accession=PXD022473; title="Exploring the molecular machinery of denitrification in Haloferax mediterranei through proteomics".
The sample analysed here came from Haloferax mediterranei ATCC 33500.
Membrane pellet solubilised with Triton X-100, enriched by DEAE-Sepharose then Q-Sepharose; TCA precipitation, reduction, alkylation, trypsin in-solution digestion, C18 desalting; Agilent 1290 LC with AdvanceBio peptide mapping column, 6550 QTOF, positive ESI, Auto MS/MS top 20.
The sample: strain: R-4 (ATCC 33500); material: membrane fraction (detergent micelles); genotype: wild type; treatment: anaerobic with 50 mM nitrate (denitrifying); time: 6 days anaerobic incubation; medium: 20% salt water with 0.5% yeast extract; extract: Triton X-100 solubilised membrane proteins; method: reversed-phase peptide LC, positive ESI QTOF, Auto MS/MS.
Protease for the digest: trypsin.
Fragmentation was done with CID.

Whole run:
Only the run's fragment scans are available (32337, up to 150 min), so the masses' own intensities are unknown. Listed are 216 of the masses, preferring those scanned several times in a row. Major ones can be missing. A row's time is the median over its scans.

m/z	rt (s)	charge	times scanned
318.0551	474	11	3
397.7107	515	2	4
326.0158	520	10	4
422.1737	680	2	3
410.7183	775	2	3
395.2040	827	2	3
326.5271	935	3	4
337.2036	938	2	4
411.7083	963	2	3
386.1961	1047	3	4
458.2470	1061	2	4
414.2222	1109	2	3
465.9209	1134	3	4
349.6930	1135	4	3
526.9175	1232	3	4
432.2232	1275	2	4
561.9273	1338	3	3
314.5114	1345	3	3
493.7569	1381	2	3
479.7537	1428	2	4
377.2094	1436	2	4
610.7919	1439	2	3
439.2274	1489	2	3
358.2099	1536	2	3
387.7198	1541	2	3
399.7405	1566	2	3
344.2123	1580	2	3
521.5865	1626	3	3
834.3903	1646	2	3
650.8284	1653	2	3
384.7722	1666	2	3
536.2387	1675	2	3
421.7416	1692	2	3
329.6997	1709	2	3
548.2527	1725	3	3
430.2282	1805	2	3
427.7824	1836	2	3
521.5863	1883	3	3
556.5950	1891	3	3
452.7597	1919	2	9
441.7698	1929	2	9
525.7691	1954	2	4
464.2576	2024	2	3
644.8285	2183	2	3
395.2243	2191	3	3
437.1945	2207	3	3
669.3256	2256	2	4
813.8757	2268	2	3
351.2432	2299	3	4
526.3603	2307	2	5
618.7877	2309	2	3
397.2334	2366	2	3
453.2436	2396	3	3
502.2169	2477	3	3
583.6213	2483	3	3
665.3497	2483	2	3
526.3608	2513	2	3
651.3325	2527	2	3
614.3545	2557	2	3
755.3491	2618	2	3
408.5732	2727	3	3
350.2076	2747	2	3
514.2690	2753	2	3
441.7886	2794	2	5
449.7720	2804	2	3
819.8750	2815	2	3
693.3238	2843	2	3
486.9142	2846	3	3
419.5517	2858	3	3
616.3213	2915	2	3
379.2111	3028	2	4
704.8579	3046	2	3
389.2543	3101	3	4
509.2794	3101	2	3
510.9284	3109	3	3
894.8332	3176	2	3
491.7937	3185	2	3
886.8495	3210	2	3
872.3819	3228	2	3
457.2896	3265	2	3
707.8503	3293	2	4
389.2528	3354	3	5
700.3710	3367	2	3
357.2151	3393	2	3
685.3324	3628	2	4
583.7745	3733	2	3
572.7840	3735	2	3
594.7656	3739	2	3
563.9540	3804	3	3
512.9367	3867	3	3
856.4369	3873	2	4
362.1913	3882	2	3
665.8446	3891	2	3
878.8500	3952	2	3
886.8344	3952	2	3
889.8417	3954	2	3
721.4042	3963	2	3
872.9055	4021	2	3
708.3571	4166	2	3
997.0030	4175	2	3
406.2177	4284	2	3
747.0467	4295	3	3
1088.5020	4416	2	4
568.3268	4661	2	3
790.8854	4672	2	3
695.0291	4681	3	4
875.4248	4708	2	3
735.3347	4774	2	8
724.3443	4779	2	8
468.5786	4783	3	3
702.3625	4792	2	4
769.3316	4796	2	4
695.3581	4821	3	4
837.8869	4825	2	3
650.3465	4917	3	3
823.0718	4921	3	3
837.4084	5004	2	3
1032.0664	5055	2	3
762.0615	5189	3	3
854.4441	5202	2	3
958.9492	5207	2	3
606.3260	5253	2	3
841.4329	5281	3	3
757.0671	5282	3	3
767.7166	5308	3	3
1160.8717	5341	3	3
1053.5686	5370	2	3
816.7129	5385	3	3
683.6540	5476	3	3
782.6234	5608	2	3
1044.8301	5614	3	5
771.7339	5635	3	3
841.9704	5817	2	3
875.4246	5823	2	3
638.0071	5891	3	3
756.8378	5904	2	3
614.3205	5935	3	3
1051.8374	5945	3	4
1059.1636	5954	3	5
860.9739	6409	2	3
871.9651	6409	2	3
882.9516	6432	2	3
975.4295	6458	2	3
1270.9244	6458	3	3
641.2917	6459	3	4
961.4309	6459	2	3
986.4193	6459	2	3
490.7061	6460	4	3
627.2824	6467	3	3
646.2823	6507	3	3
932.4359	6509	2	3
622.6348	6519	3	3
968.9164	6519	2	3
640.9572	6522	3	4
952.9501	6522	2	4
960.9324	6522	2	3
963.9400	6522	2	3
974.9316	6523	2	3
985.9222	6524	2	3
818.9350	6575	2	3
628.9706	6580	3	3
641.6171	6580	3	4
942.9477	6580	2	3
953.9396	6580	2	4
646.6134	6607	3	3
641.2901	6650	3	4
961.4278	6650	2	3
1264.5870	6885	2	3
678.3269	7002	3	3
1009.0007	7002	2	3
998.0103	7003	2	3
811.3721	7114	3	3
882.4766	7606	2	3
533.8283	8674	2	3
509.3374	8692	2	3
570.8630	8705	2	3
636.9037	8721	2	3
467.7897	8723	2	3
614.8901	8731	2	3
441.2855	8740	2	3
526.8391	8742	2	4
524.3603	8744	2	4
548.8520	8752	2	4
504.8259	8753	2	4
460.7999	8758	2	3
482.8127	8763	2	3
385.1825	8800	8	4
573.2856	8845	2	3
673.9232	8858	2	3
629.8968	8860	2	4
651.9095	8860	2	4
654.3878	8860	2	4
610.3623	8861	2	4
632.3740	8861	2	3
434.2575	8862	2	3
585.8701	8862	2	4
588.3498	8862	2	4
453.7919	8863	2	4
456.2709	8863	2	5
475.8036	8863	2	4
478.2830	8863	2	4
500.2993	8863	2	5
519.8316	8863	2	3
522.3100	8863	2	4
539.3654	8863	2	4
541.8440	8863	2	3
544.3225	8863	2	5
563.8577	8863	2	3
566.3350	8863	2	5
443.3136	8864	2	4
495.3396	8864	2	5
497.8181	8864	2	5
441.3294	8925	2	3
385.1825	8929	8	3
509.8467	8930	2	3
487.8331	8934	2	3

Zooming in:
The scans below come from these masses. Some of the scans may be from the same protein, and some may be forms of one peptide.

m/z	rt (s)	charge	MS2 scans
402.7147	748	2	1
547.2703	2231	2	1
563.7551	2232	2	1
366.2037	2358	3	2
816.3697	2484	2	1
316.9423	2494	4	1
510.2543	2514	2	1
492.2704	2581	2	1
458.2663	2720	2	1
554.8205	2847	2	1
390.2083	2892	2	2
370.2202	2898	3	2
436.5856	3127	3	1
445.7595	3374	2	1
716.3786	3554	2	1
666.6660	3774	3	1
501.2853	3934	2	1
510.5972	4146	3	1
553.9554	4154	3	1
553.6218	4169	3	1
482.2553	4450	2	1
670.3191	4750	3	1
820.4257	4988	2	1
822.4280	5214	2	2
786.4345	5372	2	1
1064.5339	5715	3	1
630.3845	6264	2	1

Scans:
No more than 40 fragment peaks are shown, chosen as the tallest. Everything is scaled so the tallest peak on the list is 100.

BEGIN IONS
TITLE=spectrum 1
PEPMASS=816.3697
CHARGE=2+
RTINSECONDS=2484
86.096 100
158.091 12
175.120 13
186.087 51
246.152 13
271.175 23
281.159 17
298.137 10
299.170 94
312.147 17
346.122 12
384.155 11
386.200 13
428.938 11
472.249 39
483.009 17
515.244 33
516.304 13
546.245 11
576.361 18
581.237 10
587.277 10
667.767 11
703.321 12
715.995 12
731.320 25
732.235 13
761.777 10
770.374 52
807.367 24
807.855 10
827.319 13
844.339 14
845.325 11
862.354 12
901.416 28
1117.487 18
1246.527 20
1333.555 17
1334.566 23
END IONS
Proposed sequence: NALSETDMPSNPEAR, secure, 99%
Peaks accounted for: 175.12 [y1] | 246.15 [y2] | 472.25 [y4] | 770.37 [y7] | 901.42 [y8] | 1117.49 [y10] | 1246.53 [y11] | 1333.56 [y12] | 186.09 [b2] | 299.17 [b3] | 386.20 [b4] | 515.24 [b5] | 731.32 [b7] | 862.35 [b8] | 281.16 [b3-H2O] | 844.34 [b8-H2O] | 845.33 [b8-NH3] | 158.09 [a2] | 271.18 [a3] | 703.32 [a7] | 807.37 [prec-H2O²⁺] | 807.86 [prec-NH3²⁺] | 298.14 [int PEA] | 346.12 [int ETD] | 86.10 [imm(L/I)] | 1334.57 [y12 iso1]

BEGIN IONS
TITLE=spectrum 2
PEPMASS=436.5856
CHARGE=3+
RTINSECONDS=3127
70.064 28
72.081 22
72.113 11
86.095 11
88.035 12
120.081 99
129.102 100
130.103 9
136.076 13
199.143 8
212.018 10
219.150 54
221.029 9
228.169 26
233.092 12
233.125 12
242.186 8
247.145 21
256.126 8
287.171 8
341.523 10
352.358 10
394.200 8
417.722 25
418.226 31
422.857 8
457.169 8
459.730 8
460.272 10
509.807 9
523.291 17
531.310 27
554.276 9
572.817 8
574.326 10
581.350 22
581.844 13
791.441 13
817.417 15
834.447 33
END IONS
Proposed sequence: no peptide assigned

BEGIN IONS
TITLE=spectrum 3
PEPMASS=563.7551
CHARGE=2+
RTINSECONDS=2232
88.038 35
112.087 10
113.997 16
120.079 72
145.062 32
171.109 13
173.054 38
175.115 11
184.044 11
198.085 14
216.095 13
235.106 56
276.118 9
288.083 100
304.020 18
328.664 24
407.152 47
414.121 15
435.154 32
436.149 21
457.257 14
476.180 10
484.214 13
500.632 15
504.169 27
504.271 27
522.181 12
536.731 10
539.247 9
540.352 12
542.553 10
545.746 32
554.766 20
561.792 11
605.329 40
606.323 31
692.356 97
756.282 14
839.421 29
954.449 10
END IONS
Proposed sequence: DGDFSTTLDR, secure, 99%
Peaks accounted for: 504.27 [y4] | 605.33 [y5] | 692.36 [y6] | 839.42 [y7] | 954.45 [y8] | 173.05 [b2] | 288.08 [b3] | 435.15 [b4] | 522.18 [b5] | 504.17 [b5-H2O] | 88.04 [a1] | 145.06 [a2] | 407.15 [a4] | 235.11 [int FS] | 112.09 [imm(R-NH3)] | 120.08 [imm(F)]

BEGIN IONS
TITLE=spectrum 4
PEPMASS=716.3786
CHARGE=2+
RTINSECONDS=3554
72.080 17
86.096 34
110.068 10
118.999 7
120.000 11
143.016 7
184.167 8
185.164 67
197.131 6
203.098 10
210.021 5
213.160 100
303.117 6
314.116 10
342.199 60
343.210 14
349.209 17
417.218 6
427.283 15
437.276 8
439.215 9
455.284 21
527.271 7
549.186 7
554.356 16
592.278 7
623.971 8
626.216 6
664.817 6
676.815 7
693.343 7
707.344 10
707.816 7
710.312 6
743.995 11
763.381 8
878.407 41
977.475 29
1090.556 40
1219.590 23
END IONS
Proposed sequence: LVELVDADEVTTK, probable, 90%
Peaks accounted for: 349.21 [y3] | 763.38 [y7] | 878.41 [y8] | 977.48 [y9] | 1090.56 [y10] | 1219.59 [y11] | 213.16 [b2] | 342.20 [b3] | 455.28 [b4] | 554.36 [b5] | 437.28 [b4-H2O] | 185.16 [a2] | 72.08 [imm(V)] | 86.10 [imm(L/I)]

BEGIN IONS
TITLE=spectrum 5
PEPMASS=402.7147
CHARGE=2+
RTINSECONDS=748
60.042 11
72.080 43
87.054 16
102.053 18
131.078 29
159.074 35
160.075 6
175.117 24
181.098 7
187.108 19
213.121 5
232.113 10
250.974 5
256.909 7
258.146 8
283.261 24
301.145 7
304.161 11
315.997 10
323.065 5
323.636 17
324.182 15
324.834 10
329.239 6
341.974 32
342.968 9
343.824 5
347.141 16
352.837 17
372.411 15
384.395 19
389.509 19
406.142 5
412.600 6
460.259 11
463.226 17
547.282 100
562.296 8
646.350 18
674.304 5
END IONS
Proposed sequence: SAVSGVER, secure, 98%
Peaks accounted for: 175.12 [y1] | 304.16 [y2] | 460.26 [y4] | 547.28 [y5] | 646.35 [y6] | 159.07 [b2] | 258.15 [b3] | 72.08 [imm(V)] | 102.05 [imm(E)] | 160.08 [b2 iso1]

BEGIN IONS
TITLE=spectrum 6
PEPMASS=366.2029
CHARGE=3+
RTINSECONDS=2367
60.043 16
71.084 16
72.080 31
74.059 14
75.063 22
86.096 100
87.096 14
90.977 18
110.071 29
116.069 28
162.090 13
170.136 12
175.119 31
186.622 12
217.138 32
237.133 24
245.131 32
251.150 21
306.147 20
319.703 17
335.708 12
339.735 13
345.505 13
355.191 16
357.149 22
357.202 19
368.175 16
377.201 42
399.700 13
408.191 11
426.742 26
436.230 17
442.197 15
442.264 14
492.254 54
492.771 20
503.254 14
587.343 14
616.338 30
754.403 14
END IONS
Proposed sequence: LMVHLEAQR, secure, 99%
Peaks accounted for: 175.12 [y1] | 503.25 [y4] | 616.34 [y5] | 377.20 [y6²⁺] | 426.74 [y7²⁺] | 492.25 [y8²⁺] | 245.13 [b2] | 217.14 [a2] | 237.13 [int VH] | 251.15 [int HL] | 368.18 [int MVH] | 72.08 [imm(V)] | 86.10 [imm(L/I)] | 110.07 [imm(H)]

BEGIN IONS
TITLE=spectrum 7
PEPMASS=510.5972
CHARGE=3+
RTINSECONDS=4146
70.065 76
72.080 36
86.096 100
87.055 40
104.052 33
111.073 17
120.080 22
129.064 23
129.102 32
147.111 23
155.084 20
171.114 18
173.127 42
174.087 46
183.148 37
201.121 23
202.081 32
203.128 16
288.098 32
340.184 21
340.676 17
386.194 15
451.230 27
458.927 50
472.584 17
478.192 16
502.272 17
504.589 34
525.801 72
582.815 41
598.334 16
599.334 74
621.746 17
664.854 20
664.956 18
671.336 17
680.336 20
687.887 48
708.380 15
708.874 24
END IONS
Proposed sequence: NSMFPLEISHGGIK, probable, 90%
Peaks accounted for: 147.11 [y1] | 598.33 [y6] | 525.80 [y10²⁺] | 599.33 [y11²⁺] | 664.85 [y12²⁺] | 708.38 [y13²⁺] | 472.58 [y13³⁺] | 202.08 [b2] | 129.10 [y1-H2O] | 87.06 [a1] | 174.09 [a2] | 504.59 [prec-H2O³⁺] | 171.11 [int GI] | 173.13 [int IS-CO] | 201.12 [int IS] | 340.18 [int PLE] | 70.07 [imm(P)] | 86.10 [imm(L/I)] | 104.05 [imm(M)] | 120.08 [imm(F)]

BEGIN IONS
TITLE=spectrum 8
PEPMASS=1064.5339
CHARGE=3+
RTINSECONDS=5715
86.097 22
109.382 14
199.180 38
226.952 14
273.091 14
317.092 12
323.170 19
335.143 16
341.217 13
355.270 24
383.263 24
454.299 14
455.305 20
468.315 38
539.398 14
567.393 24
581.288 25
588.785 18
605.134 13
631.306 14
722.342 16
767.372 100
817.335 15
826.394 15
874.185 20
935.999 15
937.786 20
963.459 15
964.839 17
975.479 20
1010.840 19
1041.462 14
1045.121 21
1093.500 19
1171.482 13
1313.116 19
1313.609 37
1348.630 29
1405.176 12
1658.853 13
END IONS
Proposed sequence: VGLILAPTANHDLVDEPPQVELSSDGYWR, uncertain, 60%
Peaks accounted for: 581.29 [y4] | 767.37 [y13²⁺] | 1313.12 [y23²⁺] | 1348.63 [y24²⁺] | 1405.18 [y25²⁺] | 383.26 [b4] | 567.39 [b6] | 1658.85 [b16] | 355.27 [a4] | 323.17 [int PPQ] | 86.10 [imm(L/I)] | 1313.61 [y23²⁺ iso1]

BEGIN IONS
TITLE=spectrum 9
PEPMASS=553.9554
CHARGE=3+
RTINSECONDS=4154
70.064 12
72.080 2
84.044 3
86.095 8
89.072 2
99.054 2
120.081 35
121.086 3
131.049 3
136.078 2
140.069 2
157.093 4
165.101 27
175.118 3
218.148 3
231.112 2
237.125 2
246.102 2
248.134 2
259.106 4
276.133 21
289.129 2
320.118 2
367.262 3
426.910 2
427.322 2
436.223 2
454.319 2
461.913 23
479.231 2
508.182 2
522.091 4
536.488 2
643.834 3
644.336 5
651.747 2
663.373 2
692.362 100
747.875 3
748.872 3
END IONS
Proposed sequence: FQPPRPPTFGEVMR via the M+1 peak, uncertain, 40%
Peaks accounted for: 175.12 [y1] | 643.83 [y11²⁺] | 692.36 [y12²⁺] | 461.91 [y12³⁺] | 276.13 [b2] | 289.13 [y2-NH3] | 747.88 [y13-NH3²⁺] | 259.11 [b2-NH3] | 70.06 [imm(P)] | 72.08 [imm(V)] | 84.04 [imm(E-H2O)] | 120.08 [imm(F)] | 644.34 [y11²⁺ iso1]

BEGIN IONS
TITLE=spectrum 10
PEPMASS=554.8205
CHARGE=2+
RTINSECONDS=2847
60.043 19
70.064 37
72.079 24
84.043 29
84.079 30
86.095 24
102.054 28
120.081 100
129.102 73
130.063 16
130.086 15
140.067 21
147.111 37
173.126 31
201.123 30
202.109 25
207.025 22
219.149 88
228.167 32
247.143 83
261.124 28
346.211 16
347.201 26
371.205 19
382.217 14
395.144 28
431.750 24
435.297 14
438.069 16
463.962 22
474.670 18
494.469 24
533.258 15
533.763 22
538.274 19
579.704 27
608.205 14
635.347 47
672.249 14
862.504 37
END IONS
Proposed sequence: FVVKPYLDK, probable, 90%
Peaks accounted for: 147.11 [y1] | 538.27 [y4] | 635.35 [y5] | 382.22 [y6²⁺] | 862.50 [y7] | 431.75 [y7²⁺] | 247.14 [b2] | 346.21 [b3] | 129.10 [y1-H2O] | 130.09 [y1-NH3] | 219.15 [a2] | 261.12 [int PY] | 70.06 [imm(P)] | 72.08 [imm(V)] | 84.08 [imm(K-NH3)] | 86.10 [imm(L/I)] | 120.08 [imm(F)]

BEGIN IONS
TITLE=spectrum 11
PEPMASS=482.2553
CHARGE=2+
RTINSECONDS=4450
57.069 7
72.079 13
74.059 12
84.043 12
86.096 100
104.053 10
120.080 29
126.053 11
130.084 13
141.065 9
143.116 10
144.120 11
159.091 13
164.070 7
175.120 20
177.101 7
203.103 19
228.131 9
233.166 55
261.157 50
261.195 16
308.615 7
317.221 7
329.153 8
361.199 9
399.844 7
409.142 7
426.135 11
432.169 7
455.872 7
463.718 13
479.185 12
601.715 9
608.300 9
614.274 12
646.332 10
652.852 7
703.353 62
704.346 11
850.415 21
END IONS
Proposed sequence: LFGGLDWR, secure, 99%
Peaks accounted for: 175.12 [y1] | 361.20 [y2] | 646.33 [y5] | 703.35 [y6] | 850.42 [y7] | 261.16 [b2] | 233.17 [a2] | 86.10 [imm(L/I)] | 120.08 [imm(F)] | 159.09 [imm(W)]

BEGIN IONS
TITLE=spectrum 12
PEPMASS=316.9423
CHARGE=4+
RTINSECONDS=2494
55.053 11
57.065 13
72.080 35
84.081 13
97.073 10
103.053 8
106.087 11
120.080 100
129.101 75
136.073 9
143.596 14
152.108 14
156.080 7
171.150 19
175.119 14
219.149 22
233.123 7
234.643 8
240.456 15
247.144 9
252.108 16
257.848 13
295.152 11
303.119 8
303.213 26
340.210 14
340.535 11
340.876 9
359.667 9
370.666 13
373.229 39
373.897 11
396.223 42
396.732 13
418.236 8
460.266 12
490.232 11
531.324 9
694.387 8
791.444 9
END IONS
Compared with scan 10, the neutral mass is about 156.11 Da heavier. Recurring here: scan 10's b2. Shifted by that mass, divided by the ion's charge: that scan's y4 to 694.39 (y5 here), y5 to 791.44 (y6 here), y6²⁺ to 460.27 (y7²⁺ here).
Proposed sequence: FVVKPYLDKR, secure, 99%
Peaks accounted for: 175.12 [y1] | 303.21 [y2] | 152.11 [y2²⁺] | 418.24 [y3] | 531.32 [y4] | 694.39 [y5] | 791.44 [y6] | 396.22 [y6²⁺] | 460.27 [y7²⁺] | 340.21 [y8³⁺] | 373.23 [y9³⁺] | 247.14 [b2] | 143.60 [y2-NH3²⁺] | 219.15 [a2] | 72.08 [imm(V)] | 84.08 [imm(K-NH3)] | 120.08 [imm(F)] | 136.07 [imm(Y)]

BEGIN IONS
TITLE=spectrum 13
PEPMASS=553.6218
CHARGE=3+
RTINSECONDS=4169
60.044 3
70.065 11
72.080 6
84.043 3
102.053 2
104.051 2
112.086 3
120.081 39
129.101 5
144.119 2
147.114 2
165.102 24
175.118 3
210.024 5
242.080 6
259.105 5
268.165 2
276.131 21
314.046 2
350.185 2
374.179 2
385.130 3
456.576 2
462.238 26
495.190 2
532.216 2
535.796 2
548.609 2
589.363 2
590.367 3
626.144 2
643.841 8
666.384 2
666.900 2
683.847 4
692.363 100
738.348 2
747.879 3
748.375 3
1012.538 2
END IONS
Proposed sequence: FQPPRPPTFGEVMR, favoured, 75%
Peaks accounted for: 175.12 [y1] | 738.35 [y6] | 643.84 [y11²⁺] | 692.36 [y12²⁺] | 276.13 [b2] | 683.85 [y12-NH3²⁺] | 747.88 [y13-NH3²⁺] | 259.11 [b2-NH3] | 70.07 [imm(P)] | 72.08 [imm(V)] | 84.04 [imm(E-H2O)] | 102.05 [imm(E)] | 104.05 [imm(M)] | 112.09 [imm(R-NH3)] | 120.08 [imm(F)] | 748.38 [y13-NH3²⁺ iso1]

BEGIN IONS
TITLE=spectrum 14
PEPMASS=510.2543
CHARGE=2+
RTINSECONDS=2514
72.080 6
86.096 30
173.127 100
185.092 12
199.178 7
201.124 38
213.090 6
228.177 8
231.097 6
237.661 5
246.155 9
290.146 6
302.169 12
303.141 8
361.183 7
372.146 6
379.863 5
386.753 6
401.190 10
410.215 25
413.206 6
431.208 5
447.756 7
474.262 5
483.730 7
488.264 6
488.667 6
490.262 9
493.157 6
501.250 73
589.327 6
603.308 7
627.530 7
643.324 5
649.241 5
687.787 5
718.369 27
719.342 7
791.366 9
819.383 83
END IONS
Proposed sequence: SLTDELDAR, secure, 99%
Peaks accounted for: 246.16 [y2] | 361.18 [y3] | 474.26 [y4] | 603.31 [y5] | 819.38 [y7] | 201.12 [b2] | 302.17 [b3] | 401.19 [y7-H2O²⁺] | 173.13 [a2] | 501.25 [prec-H2O²⁺] | 86.10 [imm(L/I)]

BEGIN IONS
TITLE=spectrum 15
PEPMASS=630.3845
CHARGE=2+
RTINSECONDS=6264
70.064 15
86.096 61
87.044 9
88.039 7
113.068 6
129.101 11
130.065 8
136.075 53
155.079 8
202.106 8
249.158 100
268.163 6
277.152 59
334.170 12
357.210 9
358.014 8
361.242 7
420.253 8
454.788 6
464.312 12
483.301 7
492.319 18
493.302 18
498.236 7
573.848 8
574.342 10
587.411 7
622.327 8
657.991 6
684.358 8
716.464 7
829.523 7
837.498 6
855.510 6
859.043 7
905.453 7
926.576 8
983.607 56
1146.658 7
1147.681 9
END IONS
Proposed sequence: LYGPLELILTK, secure, 99%
Peaks accounted for: 361.24 [y3] | 587.41 [y5] | 716.46 [y6] | 829.52 [y7] | 926.58 [y8] | 983.61 [y9] | 492.32 [y9²⁺] | 1146.66 [y10] | 573.85 [y10²⁺] | 277.15 [b2] | 334.17 [b3] | 129.10 [y1-H2O] | 454.79 [y8-H2O²⁺] | 483.30 [y9-H2O²⁺] | 249.16 [a2] | 155.08 [int GP] | 268.16 [int GPL] | 70.06 [imm(P)] | 86.10 [imm(L/I)] | 136.08 [imm(Y)]

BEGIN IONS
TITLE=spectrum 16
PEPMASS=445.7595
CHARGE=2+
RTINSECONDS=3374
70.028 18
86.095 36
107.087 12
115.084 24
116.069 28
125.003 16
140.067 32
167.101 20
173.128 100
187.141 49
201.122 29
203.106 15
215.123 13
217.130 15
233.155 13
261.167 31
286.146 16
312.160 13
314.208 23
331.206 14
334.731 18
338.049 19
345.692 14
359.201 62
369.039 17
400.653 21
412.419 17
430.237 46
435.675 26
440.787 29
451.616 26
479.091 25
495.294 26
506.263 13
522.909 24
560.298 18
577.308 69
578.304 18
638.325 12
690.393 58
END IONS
Proposed sequence: SLLFASPR, secure, 99%
Peaks accounted for: 359.20 [y3] | 430.24 [y4] | 577.31 [y5] | 690.39 [y6] | 201.12 [b2] | 314.21 [b3] | 173.13 [a2] | 86.10 [imm(L/I)]

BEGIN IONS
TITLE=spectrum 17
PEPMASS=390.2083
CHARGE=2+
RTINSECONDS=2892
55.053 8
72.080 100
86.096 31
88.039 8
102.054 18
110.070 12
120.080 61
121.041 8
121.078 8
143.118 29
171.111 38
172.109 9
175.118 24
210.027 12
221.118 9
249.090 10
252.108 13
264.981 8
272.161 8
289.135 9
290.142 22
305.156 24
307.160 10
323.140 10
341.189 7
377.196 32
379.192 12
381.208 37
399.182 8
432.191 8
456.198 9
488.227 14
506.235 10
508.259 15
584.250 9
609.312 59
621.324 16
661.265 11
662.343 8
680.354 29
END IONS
Proposed sequence: no reliable match

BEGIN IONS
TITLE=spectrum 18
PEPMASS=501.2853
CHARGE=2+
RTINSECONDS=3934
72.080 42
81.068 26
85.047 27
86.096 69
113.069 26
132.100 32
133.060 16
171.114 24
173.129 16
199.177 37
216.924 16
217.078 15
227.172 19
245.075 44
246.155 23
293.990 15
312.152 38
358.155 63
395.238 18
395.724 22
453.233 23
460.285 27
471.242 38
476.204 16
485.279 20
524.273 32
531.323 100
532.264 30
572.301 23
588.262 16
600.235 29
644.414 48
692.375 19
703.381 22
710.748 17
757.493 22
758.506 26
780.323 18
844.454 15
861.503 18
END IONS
Proposed sequence: EDLLATIAR, secure, 99%
Peaks accounted for: 246.16 [y2] | 460.29 [y4] | 531.32 [y5] | 757.49 [y7] | 245.08 [b2] | 358.16 [b3] | 471.24 [b4] | 453.23 [b4-H2O] | 524.27 [b5-H2O] | 217.08 [a2] | 227.17 [int LL] | 86.10 [imm(L/I)]

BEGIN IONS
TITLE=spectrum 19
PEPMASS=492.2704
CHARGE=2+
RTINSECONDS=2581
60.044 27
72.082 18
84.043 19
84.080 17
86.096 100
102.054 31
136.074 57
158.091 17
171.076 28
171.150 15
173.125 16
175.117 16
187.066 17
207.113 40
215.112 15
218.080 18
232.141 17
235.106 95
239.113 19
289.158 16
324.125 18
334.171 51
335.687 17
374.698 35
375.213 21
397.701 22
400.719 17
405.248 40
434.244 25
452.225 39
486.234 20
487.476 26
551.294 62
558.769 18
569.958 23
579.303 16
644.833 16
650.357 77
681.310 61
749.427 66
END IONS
Proposed sequence: YAVVVGYGR, secure, 99%
Peaks accounted for: 175.12 [y1] | 232.14 [y2] | 452.23 [y4] | 551.29 [y5] | 650.36 [y6] | 749.43 [y7] | 375.21 [y7²⁺] | 235.11 [b2] | 334.17 [b3] | 158.09 [y1-NH3] | 215.11 [y2-NH3] | 207.11 [a2] | 72.08 [imm(V)] | 136.07 [imm(Y)]

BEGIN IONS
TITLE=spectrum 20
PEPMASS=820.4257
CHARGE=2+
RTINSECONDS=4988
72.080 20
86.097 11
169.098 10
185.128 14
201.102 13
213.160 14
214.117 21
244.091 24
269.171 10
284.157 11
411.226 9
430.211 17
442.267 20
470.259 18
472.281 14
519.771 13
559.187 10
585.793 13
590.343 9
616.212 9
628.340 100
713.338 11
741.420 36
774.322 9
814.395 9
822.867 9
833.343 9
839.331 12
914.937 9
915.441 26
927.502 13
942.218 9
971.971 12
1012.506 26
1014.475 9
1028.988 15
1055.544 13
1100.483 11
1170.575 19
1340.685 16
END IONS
Proposed sequence: LADGIDQWLPEQVR, secure, 99%
Peaks accounted for: 628.34 [y5] | 741.42 [y6] | 927.50 [y7] | 1055.54 [y8] | 1170.58 [y9] | 585.79 [y9²⁺] | 1340.69 [y11] | 185.13 [b2] | 470.26 [b5] | 713.34 [b7] | 1012.51 [b9] | 519.77 [y8-NH3²⁺] | 244.09 [int DQ] | 72.08 [imm(V)] | 86.10 [imm(L/I)]

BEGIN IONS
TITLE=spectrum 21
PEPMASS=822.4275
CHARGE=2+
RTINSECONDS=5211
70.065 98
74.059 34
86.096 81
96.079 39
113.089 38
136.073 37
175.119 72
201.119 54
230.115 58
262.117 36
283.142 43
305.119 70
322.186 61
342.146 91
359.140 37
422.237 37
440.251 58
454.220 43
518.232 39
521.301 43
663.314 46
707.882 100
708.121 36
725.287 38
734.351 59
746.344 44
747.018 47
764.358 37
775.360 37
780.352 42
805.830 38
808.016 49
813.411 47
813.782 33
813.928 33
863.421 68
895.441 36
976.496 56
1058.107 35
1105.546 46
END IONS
Proposed sequence: AGTPLVEIVTEPDFR, probable, 90%
Peaks accounted for: 175.12 [y1] | 322.19 [y2] | 663.31 [y5] | 764.36 [y6] | 863.42 [y7] | 976.50 [y8] | 1105.55 [y9] | 707.88 [y12²⁺] | 230.12 [b3] | 440.25 [b5] | 746.34 [y6-H2O] | 422.24 [b5-H2O] | 521.30 [b6-H2O] | 813.93 [prec-NH3²⁺] | 70.07 [imm(P)] | 74.06 [imm(T)] | 86.10 [imm(L/I)]

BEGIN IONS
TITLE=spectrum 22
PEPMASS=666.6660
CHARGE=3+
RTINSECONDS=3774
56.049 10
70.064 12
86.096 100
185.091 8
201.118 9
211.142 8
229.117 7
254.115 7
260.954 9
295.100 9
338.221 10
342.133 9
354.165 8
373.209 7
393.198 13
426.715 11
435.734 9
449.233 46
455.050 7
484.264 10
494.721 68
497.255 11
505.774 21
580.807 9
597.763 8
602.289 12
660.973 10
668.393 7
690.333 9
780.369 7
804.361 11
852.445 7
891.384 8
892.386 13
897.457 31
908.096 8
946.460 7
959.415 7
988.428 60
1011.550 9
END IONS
Proposed sequence: IPRPFGDNLPSSDYTYR, secure, 99%
Peaks accounted for: 602.29 [y4] | 804.36 [y6] | 891.38 [y7] | 988.43 [y8] | 494.72 [y8²⁺] | 211.14 [b2] | 668.39 [b6] | 897.46 [b8] | 449.23 [b8²⁺] | 505.77 [b9²⁺] | 780.37 [b14²⁺] | 497.26 [b9-NH3²⁺] | 690.33 [b13-NH3²⁺] | 660.97 [prec-NH3³⁺] | 185.09 [int PS] | 70.06 [imm(P)] | 86.10 [imm(L/I)]

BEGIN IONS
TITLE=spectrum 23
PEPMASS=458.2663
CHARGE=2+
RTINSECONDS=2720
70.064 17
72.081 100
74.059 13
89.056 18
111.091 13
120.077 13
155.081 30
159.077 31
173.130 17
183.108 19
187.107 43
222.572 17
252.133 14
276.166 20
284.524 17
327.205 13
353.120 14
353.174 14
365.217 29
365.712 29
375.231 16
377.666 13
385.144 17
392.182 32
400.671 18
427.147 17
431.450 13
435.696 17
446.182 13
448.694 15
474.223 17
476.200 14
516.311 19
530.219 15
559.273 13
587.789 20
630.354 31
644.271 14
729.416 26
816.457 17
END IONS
Proposed sequence: VSVNLEVR, probable, 95%
Peaks accounted for: 516.31 [y4] | 630.35 [y5] | 729.42 [y6] | 365.22 [y6²⁺] | 816.46 [y7] | 187.11 [b2] | 72.08 [imm(V)]

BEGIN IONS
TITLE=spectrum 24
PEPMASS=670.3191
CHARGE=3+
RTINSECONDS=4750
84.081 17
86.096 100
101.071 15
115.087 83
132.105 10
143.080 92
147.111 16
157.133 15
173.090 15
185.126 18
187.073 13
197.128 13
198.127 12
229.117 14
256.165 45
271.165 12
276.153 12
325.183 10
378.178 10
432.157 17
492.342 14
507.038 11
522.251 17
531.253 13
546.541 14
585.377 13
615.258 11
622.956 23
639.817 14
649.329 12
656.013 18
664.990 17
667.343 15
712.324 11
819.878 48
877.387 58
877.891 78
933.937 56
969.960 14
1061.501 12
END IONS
Proposed sequence: AALDADDYLEELEREEK, probable, 90%
Peaks accounted for: 147.11 [y1] | 276.15 [y2] | 1061.50 [y8] | 531.25 [y8²⁺] | 819.88 [y13²⁺] | 877.39 [y14²⁺] | 933.94 [y15²⁺] | 622.96 [y15³⁺] | 143.08 [b2] | 256.17 [b3] | 522.25 [y8-H2O²⁺] | 115.09 [a2] | 157.13 [int AL-CO] | 185.13 [int AL] | 229.12 [int LD] | 84.08 [imm(K-NH3)] | 86.10 [imm(L/I)] | 877.89 [y14²⁺ iso1]

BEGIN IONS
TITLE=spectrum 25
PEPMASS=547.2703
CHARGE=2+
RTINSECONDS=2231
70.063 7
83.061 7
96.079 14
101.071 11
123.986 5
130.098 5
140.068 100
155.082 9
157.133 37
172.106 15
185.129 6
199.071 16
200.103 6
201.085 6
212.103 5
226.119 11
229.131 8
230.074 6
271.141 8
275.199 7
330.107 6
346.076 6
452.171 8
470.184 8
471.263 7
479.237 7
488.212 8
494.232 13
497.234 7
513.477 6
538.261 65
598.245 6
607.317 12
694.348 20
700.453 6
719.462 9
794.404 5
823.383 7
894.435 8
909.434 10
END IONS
Proposed sequence: QAAESIGFDR, secure, 99%
Peaks accounted for: 494.23 [y4] | 607.32 [y5] | 694.35 [y6] | 823.38 [y7] | 894.44 [y8] | 200.10 [b2] | 271.14 [b3] | 470.18 [b5-NH3] | 101.07 [a1] | 172.11 [a2] | 538.26 [prec-H2O²⁺]

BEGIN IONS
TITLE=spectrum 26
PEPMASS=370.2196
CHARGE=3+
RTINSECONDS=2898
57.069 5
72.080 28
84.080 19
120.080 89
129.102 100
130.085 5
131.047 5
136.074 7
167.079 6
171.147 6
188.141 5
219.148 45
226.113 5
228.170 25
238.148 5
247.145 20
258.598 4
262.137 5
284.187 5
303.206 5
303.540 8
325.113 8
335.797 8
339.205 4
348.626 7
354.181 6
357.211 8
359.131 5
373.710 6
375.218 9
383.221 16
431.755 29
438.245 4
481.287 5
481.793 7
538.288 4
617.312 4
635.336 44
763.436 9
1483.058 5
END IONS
The same neutral mass as scan 10, at another charge. The peaks in common include scan 10's b2, y4, y5 and y7²⁺.
Proposed sequence: FVVKPYLDK, secure, 99%
Peaks accounted for: 262.14 [y2] | 375.22 [y3] | 538.29 [y4] | 635.34 [y5] | 763.44 [y6] | 431.76 [y7²⁺] | 481.29 [y8²⁺] | 247.15 [b2] | 129.10 [y1-H2O] | 130.09 [y1-NH3] | 357.21 [y3-H2O] | 373.71 [y6-NH3²⁺] | 219.15 [a2] | 228.17 [int VK] | 72.08 [imm(V)] | 84.08 [imm(K-NH3)] | 120.08 [imm(F)] | 136.07 [imm(Y)]

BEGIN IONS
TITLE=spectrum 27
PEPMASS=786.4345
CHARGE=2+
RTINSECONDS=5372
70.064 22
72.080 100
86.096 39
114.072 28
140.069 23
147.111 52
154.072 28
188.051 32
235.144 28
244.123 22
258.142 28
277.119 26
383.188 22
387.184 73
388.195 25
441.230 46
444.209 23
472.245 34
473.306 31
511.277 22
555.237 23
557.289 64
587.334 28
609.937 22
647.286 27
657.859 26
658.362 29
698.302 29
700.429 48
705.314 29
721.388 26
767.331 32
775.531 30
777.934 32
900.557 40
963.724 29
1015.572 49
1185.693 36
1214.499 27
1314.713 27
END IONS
Proposed sequence: TGVEGLDSILNGGIVK, secure, 99%
Peaks accounted for: 147.11 [y1] | 473.31 [y5] | 700.43 [y7] | 900.56 [y9] | 1015.57 [y10] | 1185.69 [y12] | 1314.71 [y13] | 657.86 [y13²⁺] | 258.14 [b3] | 387.18 [b4] | 444.21 [b5] | 557.29 [b6] | 777.93 [prec-NH3²⁺] | 72.08 [imm(V)] | 86.10 [imm(L/I)] | 658.36 [y13²⁺ iso1]

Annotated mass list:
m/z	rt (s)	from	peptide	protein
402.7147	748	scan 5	SAVSGVER	Uncharacterized protein (I3R3C9)
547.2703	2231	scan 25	QAAESIGFDR	kaiC1
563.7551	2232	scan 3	DGDFSTTLDR	kaiC1
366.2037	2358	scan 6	LMVHLEAQR	cas6
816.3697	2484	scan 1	NALSETDMPSNPEAR	Uncharacterized protein (I3R3C9)
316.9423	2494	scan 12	FVVKPYLDKR	FsxA (A0A059TNU5)
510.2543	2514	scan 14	SLTDELDAR	Uncharacterized protein (I3R3C9)
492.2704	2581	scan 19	YAVVVGYGR	Uncharacterized protein (I3R307)
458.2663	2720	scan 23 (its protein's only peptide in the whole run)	VSVNLEVR	DUF4097 domain-containing protein (I3R3E2) (rests on one peptide)
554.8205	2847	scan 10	FVVKPYLDK	FsxA (A0A059TNU5)
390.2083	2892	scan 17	not assigned	-
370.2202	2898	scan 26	FVVKPYLDK	FsxA (A0A059TNU5)
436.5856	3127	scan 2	not assigned	-
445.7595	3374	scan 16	SLLFASPR	cas6
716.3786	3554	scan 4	LVELVDADEVTTK	gatB
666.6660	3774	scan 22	IPRPFGDNLPSSDYTYR	Uncharacterized protein (I3R307)
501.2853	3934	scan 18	EDLLATIAR	cas6
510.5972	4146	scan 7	NSMFPLEISHGGIK	kaiC1
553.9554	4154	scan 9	FQPPRPPTFGEVMR via the M+1 peak (only a guess)	Uncharacterized protein (I3R3C9), if the peptide is right
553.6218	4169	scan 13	FQPPRPPTFGEVMR (uncertain)	Uncharacterized protein (I3R3C9), if the peptide is right
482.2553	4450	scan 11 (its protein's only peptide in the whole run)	LFGGLDWR	Dolichol kinase (I3R0N7) (rests on one peptide)
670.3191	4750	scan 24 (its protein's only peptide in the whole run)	AALDADDYLEELEREEK	trxB (rests on one peptide)
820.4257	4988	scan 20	LADGIDQWLPEQVR	Uncharacterized protein (I3R307)
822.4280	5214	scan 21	AGTPLVEIVTEPDFR	gatB
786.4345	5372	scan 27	TGVEGLDSILNGGIVK	kaiC1
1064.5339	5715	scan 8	VGLILAPTANHDLVDEPPQVELSSDGYWR (uncertain)	Uncharacterized protein (I3R307), if the peptide is right
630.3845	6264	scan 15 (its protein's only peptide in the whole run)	LYGPLELILTK	tatC1 (rests on one peptide)

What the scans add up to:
- Scans 1, 5 and 14: 3 peptides of Uncharacterized protein (HFX_1021, I3R3C9). These scans cover residues 114-121, 128-142 and 150-158 of its 269 residues. Scans 9 and 13 may belong here too.
- Scans 3, 7, 25 and 27: 4 peptides of Circadian regulator (kaiC1, I3R3X5). These scans cover residues 7-22, 69-78, 99-108 and 210-223 of its 246 residues.
- Scans 4 and 21: 2 peptides of Aspartyl/glutamyl-tRNA(Asn/Gln) amidotransferase subunit B (gatB, I3R2B0). These scans cover residues 160-174 and 394-406 of its 496 residues.
- Scans 6, 16 and 18: 3 peptides of CRISPR-associated endoribonuclease Cas6 (cas6, I3RB26). These scans cover residues 3-11 and 66-82 of its 270 residues.
- Scans 10, 12 and 26: 2 peptides of FsxA (BM92_12590, A0A059TNU5). These scans cover residues 158-167 of its 217 residues.
- Scans 19, 20 and 22: 3 peptides of Uncharacterized protein (HFX_0896, I3R307). These scans cover residues 137-153, 183-196 and 375-383 of its 511 residues. Scan 8 may belong here too.